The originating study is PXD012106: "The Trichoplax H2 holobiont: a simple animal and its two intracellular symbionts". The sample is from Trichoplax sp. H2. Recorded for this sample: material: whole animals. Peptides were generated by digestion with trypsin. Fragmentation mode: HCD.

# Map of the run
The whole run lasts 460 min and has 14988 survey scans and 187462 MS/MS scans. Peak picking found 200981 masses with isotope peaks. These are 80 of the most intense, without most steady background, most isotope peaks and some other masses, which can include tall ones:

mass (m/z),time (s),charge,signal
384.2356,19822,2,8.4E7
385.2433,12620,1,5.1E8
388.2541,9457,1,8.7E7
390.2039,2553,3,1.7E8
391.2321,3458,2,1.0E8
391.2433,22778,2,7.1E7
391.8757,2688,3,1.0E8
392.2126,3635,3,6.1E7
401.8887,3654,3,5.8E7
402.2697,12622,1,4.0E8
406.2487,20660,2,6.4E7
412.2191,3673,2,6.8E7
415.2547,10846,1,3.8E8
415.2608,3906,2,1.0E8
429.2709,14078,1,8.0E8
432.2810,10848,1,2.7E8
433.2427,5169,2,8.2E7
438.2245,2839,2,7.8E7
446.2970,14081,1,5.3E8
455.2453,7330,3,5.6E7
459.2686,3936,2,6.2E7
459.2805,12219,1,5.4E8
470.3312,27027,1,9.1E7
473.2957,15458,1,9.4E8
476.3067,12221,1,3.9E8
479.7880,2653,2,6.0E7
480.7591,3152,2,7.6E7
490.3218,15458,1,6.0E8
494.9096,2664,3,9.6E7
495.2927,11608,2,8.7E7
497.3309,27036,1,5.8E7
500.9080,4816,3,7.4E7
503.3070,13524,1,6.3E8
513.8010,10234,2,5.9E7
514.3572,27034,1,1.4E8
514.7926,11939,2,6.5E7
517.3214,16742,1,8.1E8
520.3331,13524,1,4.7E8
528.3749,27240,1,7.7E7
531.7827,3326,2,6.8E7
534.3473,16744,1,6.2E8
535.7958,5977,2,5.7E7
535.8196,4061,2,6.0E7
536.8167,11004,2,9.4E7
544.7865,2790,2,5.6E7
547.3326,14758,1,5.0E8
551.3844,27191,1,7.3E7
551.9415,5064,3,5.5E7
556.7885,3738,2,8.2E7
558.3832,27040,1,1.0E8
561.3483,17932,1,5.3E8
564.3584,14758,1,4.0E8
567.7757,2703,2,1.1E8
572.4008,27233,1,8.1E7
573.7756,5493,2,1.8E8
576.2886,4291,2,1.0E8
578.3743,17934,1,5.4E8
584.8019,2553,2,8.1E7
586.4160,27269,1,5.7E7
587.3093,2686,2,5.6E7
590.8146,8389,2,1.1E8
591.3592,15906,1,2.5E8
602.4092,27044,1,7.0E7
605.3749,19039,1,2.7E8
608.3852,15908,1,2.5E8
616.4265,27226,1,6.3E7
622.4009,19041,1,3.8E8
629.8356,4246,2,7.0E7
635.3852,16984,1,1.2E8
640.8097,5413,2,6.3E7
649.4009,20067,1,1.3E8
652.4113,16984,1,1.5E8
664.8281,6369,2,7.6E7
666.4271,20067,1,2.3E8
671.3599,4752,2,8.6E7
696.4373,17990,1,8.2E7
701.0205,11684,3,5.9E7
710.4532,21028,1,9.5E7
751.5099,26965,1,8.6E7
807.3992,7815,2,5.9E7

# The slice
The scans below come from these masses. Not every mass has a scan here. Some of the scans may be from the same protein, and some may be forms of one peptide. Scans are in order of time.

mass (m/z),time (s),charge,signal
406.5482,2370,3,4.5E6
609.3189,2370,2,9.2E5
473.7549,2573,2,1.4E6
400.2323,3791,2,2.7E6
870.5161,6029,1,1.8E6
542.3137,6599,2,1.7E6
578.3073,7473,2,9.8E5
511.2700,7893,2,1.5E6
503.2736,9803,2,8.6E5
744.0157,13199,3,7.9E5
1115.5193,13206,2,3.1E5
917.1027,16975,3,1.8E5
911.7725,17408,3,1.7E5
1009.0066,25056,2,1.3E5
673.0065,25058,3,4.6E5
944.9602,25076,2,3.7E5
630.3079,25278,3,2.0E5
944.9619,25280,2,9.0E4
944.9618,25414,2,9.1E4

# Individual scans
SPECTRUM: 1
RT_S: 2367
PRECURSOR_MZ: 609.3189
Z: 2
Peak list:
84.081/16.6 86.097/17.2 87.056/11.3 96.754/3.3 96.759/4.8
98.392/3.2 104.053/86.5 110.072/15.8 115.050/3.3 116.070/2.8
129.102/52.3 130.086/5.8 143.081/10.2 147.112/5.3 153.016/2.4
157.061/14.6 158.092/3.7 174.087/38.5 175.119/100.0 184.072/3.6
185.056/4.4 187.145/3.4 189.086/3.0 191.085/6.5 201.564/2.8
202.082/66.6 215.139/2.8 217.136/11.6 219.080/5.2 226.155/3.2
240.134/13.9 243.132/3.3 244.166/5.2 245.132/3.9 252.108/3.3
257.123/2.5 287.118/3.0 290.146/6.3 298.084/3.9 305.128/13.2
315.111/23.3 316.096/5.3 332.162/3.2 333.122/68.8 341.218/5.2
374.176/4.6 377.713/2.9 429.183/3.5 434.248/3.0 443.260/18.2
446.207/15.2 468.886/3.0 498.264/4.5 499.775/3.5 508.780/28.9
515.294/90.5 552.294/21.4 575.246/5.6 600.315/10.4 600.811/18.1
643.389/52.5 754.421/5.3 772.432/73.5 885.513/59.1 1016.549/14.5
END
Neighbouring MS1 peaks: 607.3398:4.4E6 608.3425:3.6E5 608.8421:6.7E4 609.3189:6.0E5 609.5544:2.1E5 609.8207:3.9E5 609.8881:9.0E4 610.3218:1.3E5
Proposed peptides: {"NSMLEKPKDR": "near certain"}
Source protein: Angiotensin-converting enzyme (TRIADDRAFT_37492, B3RUA8, Trichoplax adhaerens)
Annotation: 84.081 (immonium K-NH3) | 86.097 (immonium L/I) | 87.056 (a1) | 104.053 (immonium M) | 158.092 (y1-NH3) | 174.087 (a2) | 175.119 (y1) | 184.072 (b2-H2O) | 185.056 (b2-NH3) | 191.085 (int(SM-CO)) | 202.082 (b2) | 215.139 (int(LE-CO)) | 217.136 (int(ML-CO)) | 219.080 (int(SM)) | 226.155 (int(KP)) | 243.132 (int(LE)) | 245.132 (int(ML)) | 290.146 (y2) | 305.128 (a3) | 315.111 (b3-H2O) | 316.096 (b3-NH3) | 332.162 (int(SML)) | 333.122 (b3) | 374.176 (int(MLE)) | 377.713 (y6-H2O 2+) | 429.183 (b4-NH3) | 443.260 (y7 2+) | 446.207 (b4) | 498.264 (y4-NH3) | 499.775 (y8-H2O 2+) | 508.780 (y8 2+) | 515.294 (y4) | 552.294 (y9 2+) | 575.246 (b5) | 600.315 (precursor-H2O 2+) | 600.811 (precursor-NH3 2+) | 643.389 (y5) | 754.421 (y6-H2O) | 772.432 (y6) | 885.513 (y7) | 1016.549 (y8)

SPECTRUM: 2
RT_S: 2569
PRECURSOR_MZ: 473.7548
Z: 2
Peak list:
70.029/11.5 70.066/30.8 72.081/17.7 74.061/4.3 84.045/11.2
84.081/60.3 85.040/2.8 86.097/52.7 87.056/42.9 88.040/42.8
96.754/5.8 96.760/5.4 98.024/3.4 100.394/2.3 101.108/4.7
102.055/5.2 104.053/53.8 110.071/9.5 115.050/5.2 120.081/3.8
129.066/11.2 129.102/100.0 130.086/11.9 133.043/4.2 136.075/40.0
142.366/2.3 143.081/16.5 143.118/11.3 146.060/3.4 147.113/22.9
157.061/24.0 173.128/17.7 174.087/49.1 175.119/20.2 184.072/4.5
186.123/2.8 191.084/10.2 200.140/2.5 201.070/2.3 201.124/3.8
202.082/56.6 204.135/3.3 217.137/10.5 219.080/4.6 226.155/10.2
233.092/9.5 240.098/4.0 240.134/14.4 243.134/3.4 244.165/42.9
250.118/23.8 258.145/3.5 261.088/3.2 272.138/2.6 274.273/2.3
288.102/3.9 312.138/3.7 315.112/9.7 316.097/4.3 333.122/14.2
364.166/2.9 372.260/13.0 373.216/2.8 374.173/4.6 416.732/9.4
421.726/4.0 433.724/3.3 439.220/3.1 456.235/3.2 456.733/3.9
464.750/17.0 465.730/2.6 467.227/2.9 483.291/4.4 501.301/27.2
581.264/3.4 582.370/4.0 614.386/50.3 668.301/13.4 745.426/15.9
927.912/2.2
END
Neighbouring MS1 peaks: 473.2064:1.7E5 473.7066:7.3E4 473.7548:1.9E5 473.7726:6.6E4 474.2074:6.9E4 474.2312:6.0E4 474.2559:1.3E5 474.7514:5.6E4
Compared with scan 1, this peptide measures about 271.13 Da lighter. Recurring here: that scan's b2 and b3. Moved by the same mass: scan 1's y4 to 244.165 (y2 here), y5 to 372.260 (y3 here), y6 to 501.301 (y4 here), y7 to 614.386 (y5 here), y8 to 745.426 (y6 here).
Proposed peptides: {"NSMLEKPK": "near certain"}
Source protein: Angiotensin-converting enzyme (TRIADDRAFT_37492, B3RUA8, Trichoplax adhaerens)
Annotation: 70.066 (immonium P) | 84.045 (immonium E-H2O) | 84.081 (immonium K-NH3) | 86.097 (immonium L/I) | 87.056 (a1) | 101.108 (immonium K) | 102.055 (immonium E) | 104.053 (immonium M) | 129.102 (y1-H2O) | 130.086 (y1-NH3) | 147.113 (y1) | 174.087 (a2) | 184.072 (b2-H2O) | 191.084 (int(SM-CO)) | 201.070 (int(SM-H2O)) | 202.082 (b2) | 219.080 (int(SM)) | 226.155 (y2-H2O) | 240.134 (int(EK-H2O)) | 243.134 (int(LE)) | 244.165 (y2) | 258.145 (int(EK)) | 315.112 (b3-H2O) | 316.097 (b3-NH3) | 333.122 (b3) | 372.260 (y3) | 373.216 (y6 2+) | 374.173 (int(MLE)) | 416.732 (y7 2+) | 464.750 (precursor-H2O 2+) | 483.291 (y4-H2O) | 501.301 (y4) | 614.386 (y5) | 745.426 (y6)

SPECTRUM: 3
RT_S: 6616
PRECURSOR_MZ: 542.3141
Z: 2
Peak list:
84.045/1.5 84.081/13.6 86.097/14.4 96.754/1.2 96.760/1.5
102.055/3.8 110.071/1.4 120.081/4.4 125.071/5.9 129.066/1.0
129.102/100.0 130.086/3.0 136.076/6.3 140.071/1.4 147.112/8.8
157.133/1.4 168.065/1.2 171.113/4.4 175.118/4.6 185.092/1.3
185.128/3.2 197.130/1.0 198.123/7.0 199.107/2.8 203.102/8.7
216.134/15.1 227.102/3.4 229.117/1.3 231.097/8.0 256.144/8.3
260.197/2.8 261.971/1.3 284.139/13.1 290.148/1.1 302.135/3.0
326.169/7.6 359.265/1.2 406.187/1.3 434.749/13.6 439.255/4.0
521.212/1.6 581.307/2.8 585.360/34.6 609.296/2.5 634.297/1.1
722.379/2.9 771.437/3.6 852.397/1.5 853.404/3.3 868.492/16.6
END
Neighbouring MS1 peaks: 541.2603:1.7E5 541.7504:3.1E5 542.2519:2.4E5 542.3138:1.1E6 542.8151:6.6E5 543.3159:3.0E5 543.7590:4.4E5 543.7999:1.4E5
Proposed peptides: {"SKPWPEVLK": "near certain"}
Source protein: Angiotensin-converting enzyme (TRIADDRAFT_37492, B3RUA8, Trichoplax adhaerens)
Annotation: 84.045 (immonium E-H2O) | 84.081 (immonium K-NH3) | 86.097 (immonium L/I) | 102.055 (immonium E) | 129.102 (y1-H2O) | 130.086 (y1-NH3) | 147.112 (y1) | 198.123 (b2-H2O) | 199.107 (b2-NH3) | 216.134 (b2) | 260.197 (y2) | 290.148 (b5-NH3 2+) | 326.169 (int(PEV)) | 359.265 (y3) | 434.749 (y7 2+) | 439.255 (int(PEVL)) | 585.360 (y5) | 771.437 (y6) | 868.492 (y7)

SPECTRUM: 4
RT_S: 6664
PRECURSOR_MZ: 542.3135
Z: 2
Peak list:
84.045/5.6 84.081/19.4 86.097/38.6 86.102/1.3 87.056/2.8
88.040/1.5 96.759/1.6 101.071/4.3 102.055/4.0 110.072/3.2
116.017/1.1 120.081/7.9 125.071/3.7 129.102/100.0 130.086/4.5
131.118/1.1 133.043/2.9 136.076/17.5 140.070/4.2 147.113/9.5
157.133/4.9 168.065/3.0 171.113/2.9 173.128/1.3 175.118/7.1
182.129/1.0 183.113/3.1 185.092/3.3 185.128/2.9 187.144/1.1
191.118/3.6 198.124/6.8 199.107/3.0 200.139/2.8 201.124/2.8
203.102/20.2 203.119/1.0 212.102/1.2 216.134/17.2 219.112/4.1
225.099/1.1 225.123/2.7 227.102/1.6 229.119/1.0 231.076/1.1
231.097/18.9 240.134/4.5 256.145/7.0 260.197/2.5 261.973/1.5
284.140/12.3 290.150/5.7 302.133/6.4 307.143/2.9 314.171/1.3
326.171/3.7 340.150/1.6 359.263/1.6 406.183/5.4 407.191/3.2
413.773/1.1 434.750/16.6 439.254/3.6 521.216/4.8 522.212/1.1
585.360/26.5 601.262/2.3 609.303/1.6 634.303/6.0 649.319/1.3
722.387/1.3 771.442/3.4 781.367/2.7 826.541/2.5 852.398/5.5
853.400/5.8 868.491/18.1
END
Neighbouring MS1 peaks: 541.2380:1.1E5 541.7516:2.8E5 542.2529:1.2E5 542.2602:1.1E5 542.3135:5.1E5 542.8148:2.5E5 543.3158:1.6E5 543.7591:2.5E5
Same precursor as scan 3. Shared peaks include scan 3's b2, y1, y2, y3, y5, y6, y7 and y7 2+.
Proposed peptides: {"SKPWPEVLK": "near certain"}
Source protein: Angiotensin-converting enzyme (TRIADDRAFT_37492, B3RUA8, Trichoplax adhaerens)
Annotation: 84.045 (immonium E-H2O) | 84.081 (immonium K-NH3) | 86.097 (immonium L/I) | 102.055 (immonium E) | 129.102 (y1-H2O) | 130.086 (y1-NH3) | 147.113 (y1) | 198.124 (b2-H2O) | 199.107 (b2-NH3) | 216.134 (b2) | 260.197 (y2) | 290.150 (b5-NH3 2+) | 326.171 (int(PEV)) | 359.263 (y3) | 434.750 (y7 2+) | 439.254 (int(PEVL)) | 585.360 (y5) | 609.303 (int(PWPEV)) | 722.387 (int(PWPEVL)) | 771.442 (y6) | 868.491 (y7)

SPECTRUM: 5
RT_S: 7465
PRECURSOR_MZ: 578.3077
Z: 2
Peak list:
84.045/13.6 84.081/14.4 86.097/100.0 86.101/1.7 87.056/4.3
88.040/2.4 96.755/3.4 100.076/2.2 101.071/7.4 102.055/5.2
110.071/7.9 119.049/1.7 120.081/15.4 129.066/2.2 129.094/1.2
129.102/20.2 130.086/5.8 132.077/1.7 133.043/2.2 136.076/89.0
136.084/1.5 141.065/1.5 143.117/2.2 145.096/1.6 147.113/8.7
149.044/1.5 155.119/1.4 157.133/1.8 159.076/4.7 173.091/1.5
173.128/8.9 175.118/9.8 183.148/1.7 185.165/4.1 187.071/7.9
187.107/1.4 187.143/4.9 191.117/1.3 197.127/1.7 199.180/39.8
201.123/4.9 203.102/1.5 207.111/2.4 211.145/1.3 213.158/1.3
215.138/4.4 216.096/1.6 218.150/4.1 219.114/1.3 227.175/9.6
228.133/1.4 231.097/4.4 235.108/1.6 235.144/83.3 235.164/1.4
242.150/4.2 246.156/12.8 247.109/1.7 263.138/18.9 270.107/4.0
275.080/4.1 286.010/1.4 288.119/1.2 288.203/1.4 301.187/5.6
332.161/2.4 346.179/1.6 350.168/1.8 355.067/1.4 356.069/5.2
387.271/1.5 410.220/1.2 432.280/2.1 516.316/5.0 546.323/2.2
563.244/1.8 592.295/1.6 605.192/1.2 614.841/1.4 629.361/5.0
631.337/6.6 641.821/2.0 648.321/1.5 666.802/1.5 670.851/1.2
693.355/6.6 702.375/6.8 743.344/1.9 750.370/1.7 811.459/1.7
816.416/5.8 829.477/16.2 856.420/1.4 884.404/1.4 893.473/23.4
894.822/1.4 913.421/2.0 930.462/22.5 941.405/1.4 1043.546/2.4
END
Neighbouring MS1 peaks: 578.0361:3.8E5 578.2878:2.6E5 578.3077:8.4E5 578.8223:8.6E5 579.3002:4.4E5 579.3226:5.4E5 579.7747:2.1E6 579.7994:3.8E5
Proposed peptides: {"YVSLM(ox)NTLAK": "near certain"}
Source protein: Angiotensin-converting enzyme (TRIADDRAFT_37492, B3RUA8, Trichoplax adhaerens)
Annotation: 84.081 (immonium K-NH3) | 86.097 (immonium L/I) | 87.056 (immonium N) | 129.102 (y1-H2O) | 130.086 (y1-NH3) | 136.076 (immonium Y) | 147.113 (y1) | 187.107 (int(VS)) | 187.143 (int(TL-CO)) | 197.127 (int(TL-H2O)) | 201.123 (y2-NH3) | 215.138 (int(TL)) | 216.096 (int(NT)) | 218.150 (y2) | 235.144 (a2) | 263.138 (b2) | 332.161 (b3-H2O) | 350.168 (b3) | 432.280 (y4) | 546.323 (y5) | 629.361 (y6-CH4SO) | 693.355 (y6) | 829.477 (y8-CH4SO) | 893.473 (y8)
Probable co-eluting peptide: IINNADEVLR/2 at m/z 578.82, with 175.118 (y1) | 227.175 (b2) | 288.203 (y2) | 387.271 (y3) | 516.316 (y4) | 631.337 (y5) | 702.375 (y6) | 816.416 (y7) | 930.462 (y8) | 1043.546 (y9)

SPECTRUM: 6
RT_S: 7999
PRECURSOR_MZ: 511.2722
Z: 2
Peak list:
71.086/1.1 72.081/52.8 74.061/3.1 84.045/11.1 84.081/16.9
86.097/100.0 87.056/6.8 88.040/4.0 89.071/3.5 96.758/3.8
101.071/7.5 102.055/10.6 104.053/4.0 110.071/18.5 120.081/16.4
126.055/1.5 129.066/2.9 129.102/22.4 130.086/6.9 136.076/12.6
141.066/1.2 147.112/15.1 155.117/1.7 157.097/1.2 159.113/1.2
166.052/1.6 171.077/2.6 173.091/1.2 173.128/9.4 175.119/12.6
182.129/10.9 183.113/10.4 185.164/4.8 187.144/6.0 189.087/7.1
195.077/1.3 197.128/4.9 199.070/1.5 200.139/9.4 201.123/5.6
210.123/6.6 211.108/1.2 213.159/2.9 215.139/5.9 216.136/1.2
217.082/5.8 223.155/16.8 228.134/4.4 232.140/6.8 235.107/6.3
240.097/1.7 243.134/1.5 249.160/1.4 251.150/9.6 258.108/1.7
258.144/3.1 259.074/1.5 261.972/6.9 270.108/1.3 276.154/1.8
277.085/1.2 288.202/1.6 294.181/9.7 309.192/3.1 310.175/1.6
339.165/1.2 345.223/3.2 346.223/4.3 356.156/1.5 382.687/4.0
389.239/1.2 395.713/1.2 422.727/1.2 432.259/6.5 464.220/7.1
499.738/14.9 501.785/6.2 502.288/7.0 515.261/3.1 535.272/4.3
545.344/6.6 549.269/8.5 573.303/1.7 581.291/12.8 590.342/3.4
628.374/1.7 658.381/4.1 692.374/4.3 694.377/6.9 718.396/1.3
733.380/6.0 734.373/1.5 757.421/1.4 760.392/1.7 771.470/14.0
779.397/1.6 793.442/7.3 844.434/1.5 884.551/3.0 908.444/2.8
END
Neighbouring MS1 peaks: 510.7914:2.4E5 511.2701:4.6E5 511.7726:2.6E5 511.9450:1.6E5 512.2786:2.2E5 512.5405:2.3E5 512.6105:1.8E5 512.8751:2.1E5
Proposed peptides: {"LSEM(ox)LSLGR": "near certain"}
Source protein: Angiotensin-converting enzyme (TRIADDRAFT_37492, B3RUA8, Trichoplax adhaerens)
Annotation: 84.045 (immonium E-H2O) | 86.097 (immonium L/I) | 102.055 (immonium E) | 104.053 (immonium M) | 173.128 (a2) | 175.119 (y1) | 183.113 (b2-H2O) | 201.123 (b2) | 232.140 (y2) | 258.144 (int(SLG)) | 345.223 (y3) | 432.259 (y4) | 545.344 (y5) | 628.374 (y6-CH4SO) | 692.374 (y6) | 757.421 (y7-CH4SO) | 908.444 (y8)

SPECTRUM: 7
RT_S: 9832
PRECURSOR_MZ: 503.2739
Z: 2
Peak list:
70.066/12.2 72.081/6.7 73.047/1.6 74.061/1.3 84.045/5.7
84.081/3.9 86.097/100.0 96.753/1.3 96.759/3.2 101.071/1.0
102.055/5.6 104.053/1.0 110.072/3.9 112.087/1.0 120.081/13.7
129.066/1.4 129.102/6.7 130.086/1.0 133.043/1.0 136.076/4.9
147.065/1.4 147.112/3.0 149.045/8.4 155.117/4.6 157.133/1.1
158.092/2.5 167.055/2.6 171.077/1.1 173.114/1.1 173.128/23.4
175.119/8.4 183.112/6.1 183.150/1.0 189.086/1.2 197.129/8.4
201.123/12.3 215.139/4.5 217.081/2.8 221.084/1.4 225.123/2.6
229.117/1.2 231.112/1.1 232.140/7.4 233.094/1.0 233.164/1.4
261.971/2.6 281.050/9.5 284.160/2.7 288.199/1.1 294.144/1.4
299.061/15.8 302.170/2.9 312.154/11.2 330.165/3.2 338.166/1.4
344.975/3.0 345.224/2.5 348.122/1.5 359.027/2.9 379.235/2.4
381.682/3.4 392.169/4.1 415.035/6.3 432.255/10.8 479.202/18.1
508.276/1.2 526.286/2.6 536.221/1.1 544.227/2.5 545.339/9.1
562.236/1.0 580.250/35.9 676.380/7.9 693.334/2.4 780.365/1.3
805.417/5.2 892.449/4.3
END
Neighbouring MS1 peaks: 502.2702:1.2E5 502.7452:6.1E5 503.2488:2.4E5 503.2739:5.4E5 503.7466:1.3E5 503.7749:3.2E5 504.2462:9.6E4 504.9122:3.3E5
Relative to scan 6, this peptide measures about 16.00 Da lighter. Recurring here: that scan's b2, y1, y2, y3, y4 and y5. Moved by the same mass: that scan's y6 to 676.380, y8 to 892.449.
Proposed peptides: {"LSEMLSLGR": "near certain"}
Source protein: Angiotensin-converting enzyme (TRIADDRAFT_37492, B3RUA8, Trichoplax adhaerens)
Annotation: 84.045 (immonium E-H2O) | 86.097 (immonium L/I) | 102.055 (immonium E) | 104.053 (immonium M) | 112.087 (immonium R-NH3) | 158.092 (y1-NH3) | 173.128 (a2) | 175.119 (y1) | 183.112 (b2-H2O) | 189.086 (int(SE-CO)) | 201.123 (b2) | 217.081 (int(SE)) | 232.140 (y2) | 302.170 (a3) | 312.154 (b3-H2O) | 330.165 (b3) | 345.224 (y3) | 348.122 (int(SEM)) | 432.255 (y4) | 545.339 (y5) | 676.380 (y6) | 805.417 (y7) | 892.449 (y8)

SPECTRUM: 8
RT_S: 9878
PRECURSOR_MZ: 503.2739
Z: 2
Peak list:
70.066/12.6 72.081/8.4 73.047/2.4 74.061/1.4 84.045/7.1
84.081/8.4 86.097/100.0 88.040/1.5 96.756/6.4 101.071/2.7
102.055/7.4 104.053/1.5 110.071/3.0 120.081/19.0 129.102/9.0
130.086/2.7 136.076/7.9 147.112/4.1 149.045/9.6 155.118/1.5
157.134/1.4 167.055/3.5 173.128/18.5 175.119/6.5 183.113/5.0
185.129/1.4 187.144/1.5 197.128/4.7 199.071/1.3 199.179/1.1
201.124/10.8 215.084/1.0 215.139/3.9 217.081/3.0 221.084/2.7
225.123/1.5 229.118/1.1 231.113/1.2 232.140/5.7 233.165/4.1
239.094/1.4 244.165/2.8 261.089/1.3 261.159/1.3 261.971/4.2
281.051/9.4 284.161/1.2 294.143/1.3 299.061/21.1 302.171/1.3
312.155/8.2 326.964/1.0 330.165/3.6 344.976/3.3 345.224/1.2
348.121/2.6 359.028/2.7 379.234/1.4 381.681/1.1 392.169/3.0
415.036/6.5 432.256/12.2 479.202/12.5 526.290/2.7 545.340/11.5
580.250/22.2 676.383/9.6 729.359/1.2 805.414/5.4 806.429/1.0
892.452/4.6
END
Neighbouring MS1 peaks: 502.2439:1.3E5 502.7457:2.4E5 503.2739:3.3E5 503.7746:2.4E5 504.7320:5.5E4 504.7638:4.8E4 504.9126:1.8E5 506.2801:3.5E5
The same precursor as scan 7. Recurring here: scan 7's b3, y1, y2, y3, y4, y5, y6 and y8.
Proposed peptides: {"LSEMLSLGR": "near certain"}
Source protein: Angiotensin-converting enzyme (TRIADDRAFT_37492, B3RUA8, Trichoplax adhaerens)
Annotation: 84.045 (immonium E-H2O) | 86.097 (immonium L/I) | 102.055 (immonium E) | 104.053 (immonium M) | 173.128 (a2) | 175.119 (y1) | 183.113 (b2-H2O) | 199.071 (int(SE-H2O)) | 201.124 (b2) | 217.081 (int(SE)) | 232.140 (y2) | 261.089 (int(EM)) | 302.171 (a3) | 312.155 (b3-H2O) | 330.165 (b3) | 345.224 (y3) | 348.121 (int(SEM)) | 432.256 (y4) | 545.340 (y5) | 676.383 (y6) | 892.452 (y8)

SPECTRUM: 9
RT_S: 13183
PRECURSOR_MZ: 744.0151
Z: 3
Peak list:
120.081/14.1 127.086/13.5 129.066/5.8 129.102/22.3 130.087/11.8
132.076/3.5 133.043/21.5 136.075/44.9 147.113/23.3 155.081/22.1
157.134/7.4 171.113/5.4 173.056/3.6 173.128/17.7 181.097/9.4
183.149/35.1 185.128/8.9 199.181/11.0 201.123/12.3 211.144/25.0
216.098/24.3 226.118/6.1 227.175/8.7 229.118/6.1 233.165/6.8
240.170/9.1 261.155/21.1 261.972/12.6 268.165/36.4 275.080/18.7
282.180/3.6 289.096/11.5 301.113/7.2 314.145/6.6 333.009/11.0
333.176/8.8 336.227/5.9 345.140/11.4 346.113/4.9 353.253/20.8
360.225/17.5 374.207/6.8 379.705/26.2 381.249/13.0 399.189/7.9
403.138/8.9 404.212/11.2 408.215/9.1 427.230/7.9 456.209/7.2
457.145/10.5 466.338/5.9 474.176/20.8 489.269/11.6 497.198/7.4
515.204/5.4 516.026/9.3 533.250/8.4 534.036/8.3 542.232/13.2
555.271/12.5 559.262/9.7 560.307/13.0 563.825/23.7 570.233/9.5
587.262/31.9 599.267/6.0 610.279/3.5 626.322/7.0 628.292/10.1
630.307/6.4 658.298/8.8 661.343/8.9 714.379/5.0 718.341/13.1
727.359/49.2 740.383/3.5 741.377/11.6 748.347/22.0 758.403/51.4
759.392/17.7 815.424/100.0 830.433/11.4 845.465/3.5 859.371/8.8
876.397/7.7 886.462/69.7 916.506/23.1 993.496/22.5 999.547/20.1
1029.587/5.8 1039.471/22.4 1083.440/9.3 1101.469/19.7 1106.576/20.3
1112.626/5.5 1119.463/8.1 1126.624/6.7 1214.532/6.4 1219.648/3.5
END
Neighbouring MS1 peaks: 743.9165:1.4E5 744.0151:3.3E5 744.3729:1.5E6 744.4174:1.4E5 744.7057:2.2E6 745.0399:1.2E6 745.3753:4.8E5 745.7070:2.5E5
Proposed peptides: {"TNEPLYLC(cam)SIYQSQEAGEK": "near certain"}
Source protein: Angiotensin-converting enzyme (TRIADDRAFT_37492, B3RUA8, Trichoplax adhaerens)
Annotation: 129.102 (y1-H2O) | 130.087 (y1-NH3) | 133.043 (immonium C(cam)) | 136.075 (immonium Y) | 147.113 (y1) | 216.098 (b2) | 333.176 (y3) | 345.140 (b3) | 404.212 (y4) | 533.250 (y5) | 555.271 (b5) | 718.341 (b6) | 748.347 (y7) | 859.371 (y8-NH3) | 876.397 (y8) | 1039.471 (y9)
Probable co-eluting peptide: GPLIIYNADNGIVK/2 at m/z 743.92, with 155.081 (b2) | 268.165 (b3) | 381.249 (b4) | 830.433 (y8) | 993.496 (y9) | 1106.576 (y10)

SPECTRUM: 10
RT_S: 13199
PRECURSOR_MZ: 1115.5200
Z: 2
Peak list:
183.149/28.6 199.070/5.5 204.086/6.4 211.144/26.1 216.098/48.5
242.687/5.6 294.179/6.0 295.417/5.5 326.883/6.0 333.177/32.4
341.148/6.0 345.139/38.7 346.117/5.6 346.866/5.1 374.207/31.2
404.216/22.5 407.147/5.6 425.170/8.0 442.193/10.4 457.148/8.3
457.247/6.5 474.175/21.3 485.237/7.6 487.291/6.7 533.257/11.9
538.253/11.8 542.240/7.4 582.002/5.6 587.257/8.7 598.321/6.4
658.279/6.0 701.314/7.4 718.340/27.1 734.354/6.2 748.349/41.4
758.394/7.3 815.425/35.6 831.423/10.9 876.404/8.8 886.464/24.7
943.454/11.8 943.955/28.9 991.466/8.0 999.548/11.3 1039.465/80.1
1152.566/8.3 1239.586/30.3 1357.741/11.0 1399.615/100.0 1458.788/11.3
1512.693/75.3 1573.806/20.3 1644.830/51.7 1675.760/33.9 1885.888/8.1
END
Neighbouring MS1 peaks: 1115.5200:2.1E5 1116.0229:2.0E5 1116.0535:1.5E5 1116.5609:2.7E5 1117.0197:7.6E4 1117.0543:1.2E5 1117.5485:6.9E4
Same neutral mass as scan 9, in a different charge state and at about the same time. The peaks in common include scan 9's b3, b6, y3, y4, y5, y7, y8 and y9.
Proposed peptides: {"TNEPLYLC(cam)SIYQSQEAGEK": "near certain"}
Source protein: Angiotensin-converting enzyme (TRIADDRAFT_37492, B3RUA8, Trichoplax adhaerens)
Annotation: 183.149 (int(PL-CO)) | 199.070 (b2-NH3) | 211.144 (int(PL)) | 216.098 (b2) | 333.177 (y3) | 341.148 (int(NEP)) | 345.139 (b3) | 374.207 (int(PLY)) | 404.216 (y4) | 425.170 (b4-NH3) | 442.193 (b4) | 487.291 (int(PLYL)) | 533.257 (y5) | 538.253 (b5-NH3) | 701.314 (b6-NH3) | 718.340 (b6) | 734.354 (int(PLYLC(cam)S)) | 748.349 (y7) | 831.423 (b7) | 876.404 (y8) | 943.454 (y16 2+) | 991.466 (b8) | 1039.465 (y9) | 1152.566 (y10) | 1239.586 (y11) | 1399.615 (y12) | 1512.693 (y13) | 1675.760 (y14) | 1885.888 (y16)

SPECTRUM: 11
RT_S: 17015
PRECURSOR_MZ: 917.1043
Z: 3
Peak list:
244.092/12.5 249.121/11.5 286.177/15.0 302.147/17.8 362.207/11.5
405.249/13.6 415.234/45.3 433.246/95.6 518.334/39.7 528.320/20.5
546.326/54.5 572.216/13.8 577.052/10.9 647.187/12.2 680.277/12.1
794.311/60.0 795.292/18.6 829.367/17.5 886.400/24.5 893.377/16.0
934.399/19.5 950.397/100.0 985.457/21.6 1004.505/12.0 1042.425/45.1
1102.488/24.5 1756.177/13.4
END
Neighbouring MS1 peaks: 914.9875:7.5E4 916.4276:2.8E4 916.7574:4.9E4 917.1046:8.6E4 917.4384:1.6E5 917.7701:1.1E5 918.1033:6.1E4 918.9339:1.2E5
Proposed peptides: {"IATFIPASAGSPESEELVGVNNEM(ox)DR": "very likely"}
Source protein: Angiotensin-converting enzyme (TRIADDRAFT_37492, B3RUA8, Trichoplax adhaerens)
Annotation: 244.092 (int(NE)) | 286.177 (b3) | 362.207 (int(TFI)) | 405.249 (a4) | 415.234 (b4-H2O) | 433.246 (b4) | 518.334 (a5) | 528.320 (b5-H2O) | 546.326 (b5) | 572.216 (int(PESEE)) | 680.277 (y5) | 794.311 (y6) | 886.400 (y8-CH4SO) | 893.377 (y7) | 950.397 (y8) | 1102.488 (y21 2+)

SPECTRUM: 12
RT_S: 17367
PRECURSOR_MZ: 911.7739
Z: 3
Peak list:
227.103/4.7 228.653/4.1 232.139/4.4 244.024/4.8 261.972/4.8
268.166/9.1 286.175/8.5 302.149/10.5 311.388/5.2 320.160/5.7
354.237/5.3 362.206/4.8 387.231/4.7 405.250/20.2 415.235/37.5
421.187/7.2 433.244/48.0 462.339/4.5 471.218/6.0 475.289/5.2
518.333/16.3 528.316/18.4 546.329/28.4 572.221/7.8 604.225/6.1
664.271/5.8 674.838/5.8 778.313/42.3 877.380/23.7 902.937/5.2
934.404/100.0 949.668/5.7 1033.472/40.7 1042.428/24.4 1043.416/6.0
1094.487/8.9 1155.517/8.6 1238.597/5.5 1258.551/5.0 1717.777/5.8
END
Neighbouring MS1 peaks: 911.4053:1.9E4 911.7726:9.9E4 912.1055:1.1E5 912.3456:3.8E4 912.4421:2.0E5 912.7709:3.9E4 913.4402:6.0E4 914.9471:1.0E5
Relative to scan 11, the neutral mass is about 15.99 Da lighter. The peaks in common include scan 11's b3, b4 and b5. Moved by the same mass, divided by the ion's charge: that scan's y5 to 664.271, y6 to 778.313, y7 to 877.380, y8 to 934.404, y21 2+ to 1094.487.
Proposed peptides: {"IATFIPASAGSPESEELVGVNNEMDR": "very likely"}
Source protein: Angiotensin-converting enzyme (TRIADDRAFT_37492, B3RUA8, Trichoplax adhaerens)
Annotation: 227.103 (int(PE)) | 268.166 (b3-H2O) | 286.175 (b3) | 302.149 (int(ATF-H2O)) | 320.160 (int(ATF)) | 362.206 (int(TFI)) | 405.250 (a4) | 415.235 (b4-H2O) | 421.187 (y3) | 433.244 (b4) | 471.218 (int(PASAGS)) | 518.333 (a5) | 528.316 (b5-H2O) | 546.329 (b5) | 572.221 (int(PESEE)) | 664.271 (y5) | 778.313 (y6) | 877.380 (y7) | 934.404 (y8) | 1033.472 (y9) | 1094.487 (y21 2+) | 1717.777 (y15)

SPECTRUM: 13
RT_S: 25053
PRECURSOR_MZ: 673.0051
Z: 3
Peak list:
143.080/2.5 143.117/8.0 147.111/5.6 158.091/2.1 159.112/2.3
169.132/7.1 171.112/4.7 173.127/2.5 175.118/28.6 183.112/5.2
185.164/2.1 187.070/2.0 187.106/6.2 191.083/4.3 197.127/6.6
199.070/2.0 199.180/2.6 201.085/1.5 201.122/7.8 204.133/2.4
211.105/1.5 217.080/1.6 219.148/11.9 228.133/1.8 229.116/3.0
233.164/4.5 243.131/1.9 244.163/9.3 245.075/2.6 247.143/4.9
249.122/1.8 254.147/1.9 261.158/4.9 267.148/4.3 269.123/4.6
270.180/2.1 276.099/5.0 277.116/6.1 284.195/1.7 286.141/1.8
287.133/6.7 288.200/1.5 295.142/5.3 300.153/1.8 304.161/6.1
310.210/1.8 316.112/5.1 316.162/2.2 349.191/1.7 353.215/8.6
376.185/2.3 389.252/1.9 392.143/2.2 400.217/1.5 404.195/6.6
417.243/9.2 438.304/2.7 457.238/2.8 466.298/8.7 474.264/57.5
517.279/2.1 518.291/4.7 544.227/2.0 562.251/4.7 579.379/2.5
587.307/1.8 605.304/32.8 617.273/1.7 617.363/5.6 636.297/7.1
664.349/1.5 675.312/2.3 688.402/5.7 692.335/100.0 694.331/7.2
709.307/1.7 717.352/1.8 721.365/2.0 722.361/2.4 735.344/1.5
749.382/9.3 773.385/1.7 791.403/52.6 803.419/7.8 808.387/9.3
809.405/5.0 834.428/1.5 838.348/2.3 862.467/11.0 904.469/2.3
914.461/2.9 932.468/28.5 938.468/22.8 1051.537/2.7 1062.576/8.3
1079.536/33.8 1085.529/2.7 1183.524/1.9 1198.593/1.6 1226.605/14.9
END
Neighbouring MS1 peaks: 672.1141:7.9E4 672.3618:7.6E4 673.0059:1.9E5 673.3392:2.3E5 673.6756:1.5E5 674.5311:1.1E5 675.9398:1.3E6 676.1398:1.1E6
Proposed peptides: {"KIFEVADEFFVSMGLER": "near certain"}
Source protein: Angiotensin-converting enzyme (TRIADDRAFT_37492, B3RUA8, Trichoplax adhaerens)
Annotation: 143.117 (int(VA-CO)) | 158.091 (y1-NH3) | 159.112 (int(VS-CO)) | 171.112 (int(VA)) | 175.118 (y1) | 187.070 (int(AD)) | 187.106 (int(VS)) | 201.122 (int(EV-CO)) | 211.105 (int(EV-H2O)) | 217.080 (int(DE-CO)) | 219.148 (int(FV-CO)) | 229.116 (int(EV)) | 233.164 (int(IF-CO)) | 243.131 (int(LE)) | 245.075 (int(DE)) | 247.143 (int(FV)) | 249.122 (int(FE-CO)) | 261.158 (int(IF)) | 267.148 (int(FF-CO)) | 276.099 (int(SMG)) | 277.116 (int(FE)) | 287.133 (y2-NH3) | 295.142 (int(FF)) | 300.153 (int(EVA)) | 304.161 (y2) | 316.112 (int(ADE)) | 376.185 (int(FEV)) | 389.252 (b3) | 392.143 (int(DEF)) | 400.217 (y3-NH3) | 417.243 (y3) | 457.238 (y4-NH3) | 474.264 (y4) | 518.291 (b4) | 605.304 (y5) | 617.363 (b5) | 675.312 (y6-NH3) | 688.402 (b6) | 692.335 (y6) | 773.385 (y7-H2O) | 791.403 (y7) | 803.419 (b7) | 904.469 (a8) | 914.461 (b8-H2O) | 932.468 (b8) | 938.468 (y8) | 1051.537 (a9) | 1079.536 (b9) | 1085.529 (y9) | 1226.605 (b10)

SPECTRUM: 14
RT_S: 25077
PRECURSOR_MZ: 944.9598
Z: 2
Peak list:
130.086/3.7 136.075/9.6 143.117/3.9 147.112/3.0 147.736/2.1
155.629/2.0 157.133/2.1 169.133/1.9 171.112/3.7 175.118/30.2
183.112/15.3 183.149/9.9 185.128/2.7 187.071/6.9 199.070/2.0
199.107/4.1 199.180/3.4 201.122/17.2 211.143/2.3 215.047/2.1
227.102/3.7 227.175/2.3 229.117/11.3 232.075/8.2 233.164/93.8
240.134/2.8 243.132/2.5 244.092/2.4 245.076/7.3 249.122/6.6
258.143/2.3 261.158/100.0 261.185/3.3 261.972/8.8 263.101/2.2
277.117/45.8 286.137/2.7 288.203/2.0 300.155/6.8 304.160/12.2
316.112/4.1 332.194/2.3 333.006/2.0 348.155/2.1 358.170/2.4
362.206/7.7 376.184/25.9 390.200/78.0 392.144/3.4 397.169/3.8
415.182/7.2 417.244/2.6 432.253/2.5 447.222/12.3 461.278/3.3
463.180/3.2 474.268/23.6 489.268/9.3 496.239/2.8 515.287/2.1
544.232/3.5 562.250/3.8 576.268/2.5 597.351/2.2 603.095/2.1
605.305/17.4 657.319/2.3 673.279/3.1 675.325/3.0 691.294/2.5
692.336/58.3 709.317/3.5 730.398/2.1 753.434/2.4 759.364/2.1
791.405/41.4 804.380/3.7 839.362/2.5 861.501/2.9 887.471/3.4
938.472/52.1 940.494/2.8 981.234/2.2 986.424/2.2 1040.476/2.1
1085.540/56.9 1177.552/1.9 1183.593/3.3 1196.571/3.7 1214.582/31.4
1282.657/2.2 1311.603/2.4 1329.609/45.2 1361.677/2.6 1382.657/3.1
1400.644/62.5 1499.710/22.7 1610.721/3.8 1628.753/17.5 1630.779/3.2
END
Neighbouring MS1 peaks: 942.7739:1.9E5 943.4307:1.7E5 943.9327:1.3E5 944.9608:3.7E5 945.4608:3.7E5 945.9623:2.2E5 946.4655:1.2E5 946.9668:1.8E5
Compared with scan 13, the neutral mass is about 128.09 Da lighter. Shared peaks include that scan's y2, y3, y4, y5, y6, y7, y8 and y9. Moved by the same mass: scan 13's b3 to 261.158 (b2 here), b4 to 390.200 (b3 here), b5 to 489.268 (b4 here), b7 to 675.325 (b6 here), b8 to 804.380 (b7 here).
Proposed peptides: {"IFEVADEFFVSMGLER": "near certain"}
Source protein: Angiotensin-converting enzyme (TRIADDRAFT_37492, B3RUA8, Trichoplax adhaerens)
Annotation: 143.117 (int(VA-CO)) | 171.112 (int(VA)) | 175.118 (y1) | 187.071 (int(AD)) | 201.122 (int(EV-CO)) | 229.117 (int(EV)) | 233.164 (a2) | 243.132 (int(LE)) | 245.076 (int(DE)) | 249.122 (int(FE-CO)) | 261.158 (b2) | 277.117 (int(FE)) | 286.137 (int(VAD)) | 300.155 (int(EVA)) | 304.160 (y2) | 316.112 (int(ADE)) | 362.206 (a3) | 376.184 (int(FEV)) | 390.200 (b3) | 392.144 (int(DEF)) | 415.182 (int(EVAD)) | 417.244 (y3) | 447.222 (int(FEVA)) | 463.180 (int(ADEF)) | 474.268 (y4) | 489.268 (b4) | 605.305 (y5) | 657.319 (b6-H2O) | 675.325 (b6) | 692.336 (y6) | 791.405 (y7) | 804.380 (b7) | 938.472 (y8) | 1085.540 (y9) | 1196.571 (y10-H2O) | 1214.582 (y10) | 1311.603 (y11-H2O) | 1329.609 (y11) | 1400.644 (y12) | 1499.710 (y13) | 1628.753 (y14)

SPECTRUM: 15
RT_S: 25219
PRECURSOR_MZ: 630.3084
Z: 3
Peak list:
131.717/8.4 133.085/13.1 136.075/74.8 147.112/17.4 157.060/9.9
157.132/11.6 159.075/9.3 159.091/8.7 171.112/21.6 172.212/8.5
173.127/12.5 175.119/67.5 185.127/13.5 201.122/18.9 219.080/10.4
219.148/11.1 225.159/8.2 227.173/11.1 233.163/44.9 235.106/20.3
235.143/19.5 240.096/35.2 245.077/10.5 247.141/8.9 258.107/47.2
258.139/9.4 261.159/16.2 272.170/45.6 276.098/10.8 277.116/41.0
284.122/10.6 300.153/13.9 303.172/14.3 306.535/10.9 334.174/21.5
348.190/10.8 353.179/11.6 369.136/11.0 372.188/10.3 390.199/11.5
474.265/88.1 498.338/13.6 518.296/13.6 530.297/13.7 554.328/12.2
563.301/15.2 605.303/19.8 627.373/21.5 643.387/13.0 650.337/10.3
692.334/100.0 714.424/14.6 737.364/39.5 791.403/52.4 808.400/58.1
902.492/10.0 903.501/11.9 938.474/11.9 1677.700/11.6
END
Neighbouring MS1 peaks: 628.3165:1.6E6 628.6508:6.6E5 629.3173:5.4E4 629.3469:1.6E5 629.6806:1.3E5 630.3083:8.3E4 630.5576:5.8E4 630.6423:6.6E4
The same neutral mass as scan 14, in a different charge state, but 2 min later. Shared peaks include scan 14's b2, b3, y1, y4, y5, y6, y7 and y8.
Proposed peptides: {"IFEVADEFFVSMGLER": "near certain"}
Source protein: Angiotensin-converting enzyme (TRIADDRAFT_37492, B3RUA8, Trichoplax adhaerens)
Annotation: 175.119 (y1) | 233.163 (a2) | 261.159 (b2) | 276.098 (int(SMG)) | 300.153 (int(EVA)) | 334.174 (int(FVS)) | 372.188 (b3-H2O) | 390.199 (b3) | 474.265 (y4) | 605.303 (y5) | 692.334 (y6) | 791.403 (y7) | 938.474 (y8)

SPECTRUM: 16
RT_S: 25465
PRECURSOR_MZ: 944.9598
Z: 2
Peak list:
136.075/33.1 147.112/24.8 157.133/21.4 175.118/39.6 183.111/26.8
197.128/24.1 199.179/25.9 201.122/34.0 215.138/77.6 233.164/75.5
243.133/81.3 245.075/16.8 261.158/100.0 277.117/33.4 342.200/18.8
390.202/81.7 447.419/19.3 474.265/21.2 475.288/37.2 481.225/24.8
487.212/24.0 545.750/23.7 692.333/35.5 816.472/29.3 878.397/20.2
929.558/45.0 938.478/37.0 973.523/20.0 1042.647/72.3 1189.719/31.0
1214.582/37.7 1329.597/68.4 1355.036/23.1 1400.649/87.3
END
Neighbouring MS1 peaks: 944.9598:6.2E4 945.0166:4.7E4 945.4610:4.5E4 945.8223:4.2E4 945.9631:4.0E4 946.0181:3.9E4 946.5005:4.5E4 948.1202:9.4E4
The same precursor as scan 14, but 6 min later. Recurring here: that scan's b3, y1, y4, y6, y8, y10, y11 and y12.
Proposed peptides: {"IFEVADEFFVSMGLER": "near certain"}
Source protein: Angiotensin-converting enzyme (TRIADDRAFT_37492, B3RUA8, Trichoplax adhaerens)
Annotation: 175.118 (y1) | 233.164 (a2) | 245.075 (int(DE)) | 261.158 (b2) | 277.117 (int(FE)) | 390.202 (b3) | 474.265 (y4) | 692.333 (y6) | 938.478 (y8) | 1214.582 (y10) | 1329.597 (y11) | 1400.649 (y12)
Probable co-eluting peptide: EIVDNEFILDLLTNLK/2 at m/z 945.02, with 147.112 (y1) | 243.133 (b2) | 342.200 (b3) | 475.288 (y4) | 929.558 (y8) | 1042.647 (y9) | 1189.719 (y10)

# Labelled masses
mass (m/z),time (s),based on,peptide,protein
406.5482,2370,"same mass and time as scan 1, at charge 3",NSMLEKPKDR,Angiotensin-converting enzyme (B3RUA8)
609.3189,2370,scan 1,NSMLEKPKDR,Angiotensin-converting enzyme (B3RUA8)
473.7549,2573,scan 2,NSMLEKPK,Angiotensin-converting enzyme (B3RUA8)
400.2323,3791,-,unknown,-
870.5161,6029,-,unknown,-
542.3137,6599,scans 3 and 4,SKPWPEVLK,Angiotensin-converting enzyme (B3RUA8)
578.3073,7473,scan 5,YVSLM(ox)NTLAK,Angiotensin-converting enzyme (B3RUA8)
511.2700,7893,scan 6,LSEM(ox)LSLGR,Angiotensin-converting enzyme (B3RUA8)
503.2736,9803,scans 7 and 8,LSEMLSLGR,Angiotensin-converting enzyme (B3RUA8)
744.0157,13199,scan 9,TNEPLYLC(cam)SIYQSQEAGEK,Angiotensin-converting enzyme (B3RUA8)
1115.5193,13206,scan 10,TNEPLYLC(cam)SIYQSQEAGEK,Angiotensin-converting enzyme (B3RUA8)
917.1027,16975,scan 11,IATFIPASAGSPESEELVGVNNEM(ox)DR,Angiotensin-converting enzyme (B3RUA8)
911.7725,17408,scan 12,IATFIPASAGSPESEELVGVNNEMDR,Angiotensin-converting enzyme (B3RUA8)
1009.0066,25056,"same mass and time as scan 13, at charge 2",KIFEVADEFFVSMGLER,Angiotensin-converting enzyme (B3RUA8)
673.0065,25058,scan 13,KIFEVADEFFVSMGLER,Angiotensin-converting enzyme (B3RUA8)
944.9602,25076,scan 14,IFEVADEFFVSMGLER,Angiotensin-converting enzyme (B3RUA8)
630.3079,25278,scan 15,IFEVADEFFVSMGLER,Angiotensin-converting enzyme (B3RUA8)
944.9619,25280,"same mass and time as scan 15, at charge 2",IFEVADEFFVSMGLER,Angiotensin-converting enzyme (B3RUA8)
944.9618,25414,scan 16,IFEVADEFFVSMGLER,Angiotensin-converting enzyme (B3RUA8)

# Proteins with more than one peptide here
- Scans 1, 2, 3, 4, 5, 6, 7, 8, 9, 10, 11, 12, 13, 14, 15 and 16: 9 peptides of Angiotensin-converting enzyme (TRIADDRAFT_37492, B3RUA8, Trichoplax adhaerens). These scans cover residues 436-472, 592-617, 672-681, 788-804 and 812-821 of its 1127 residues.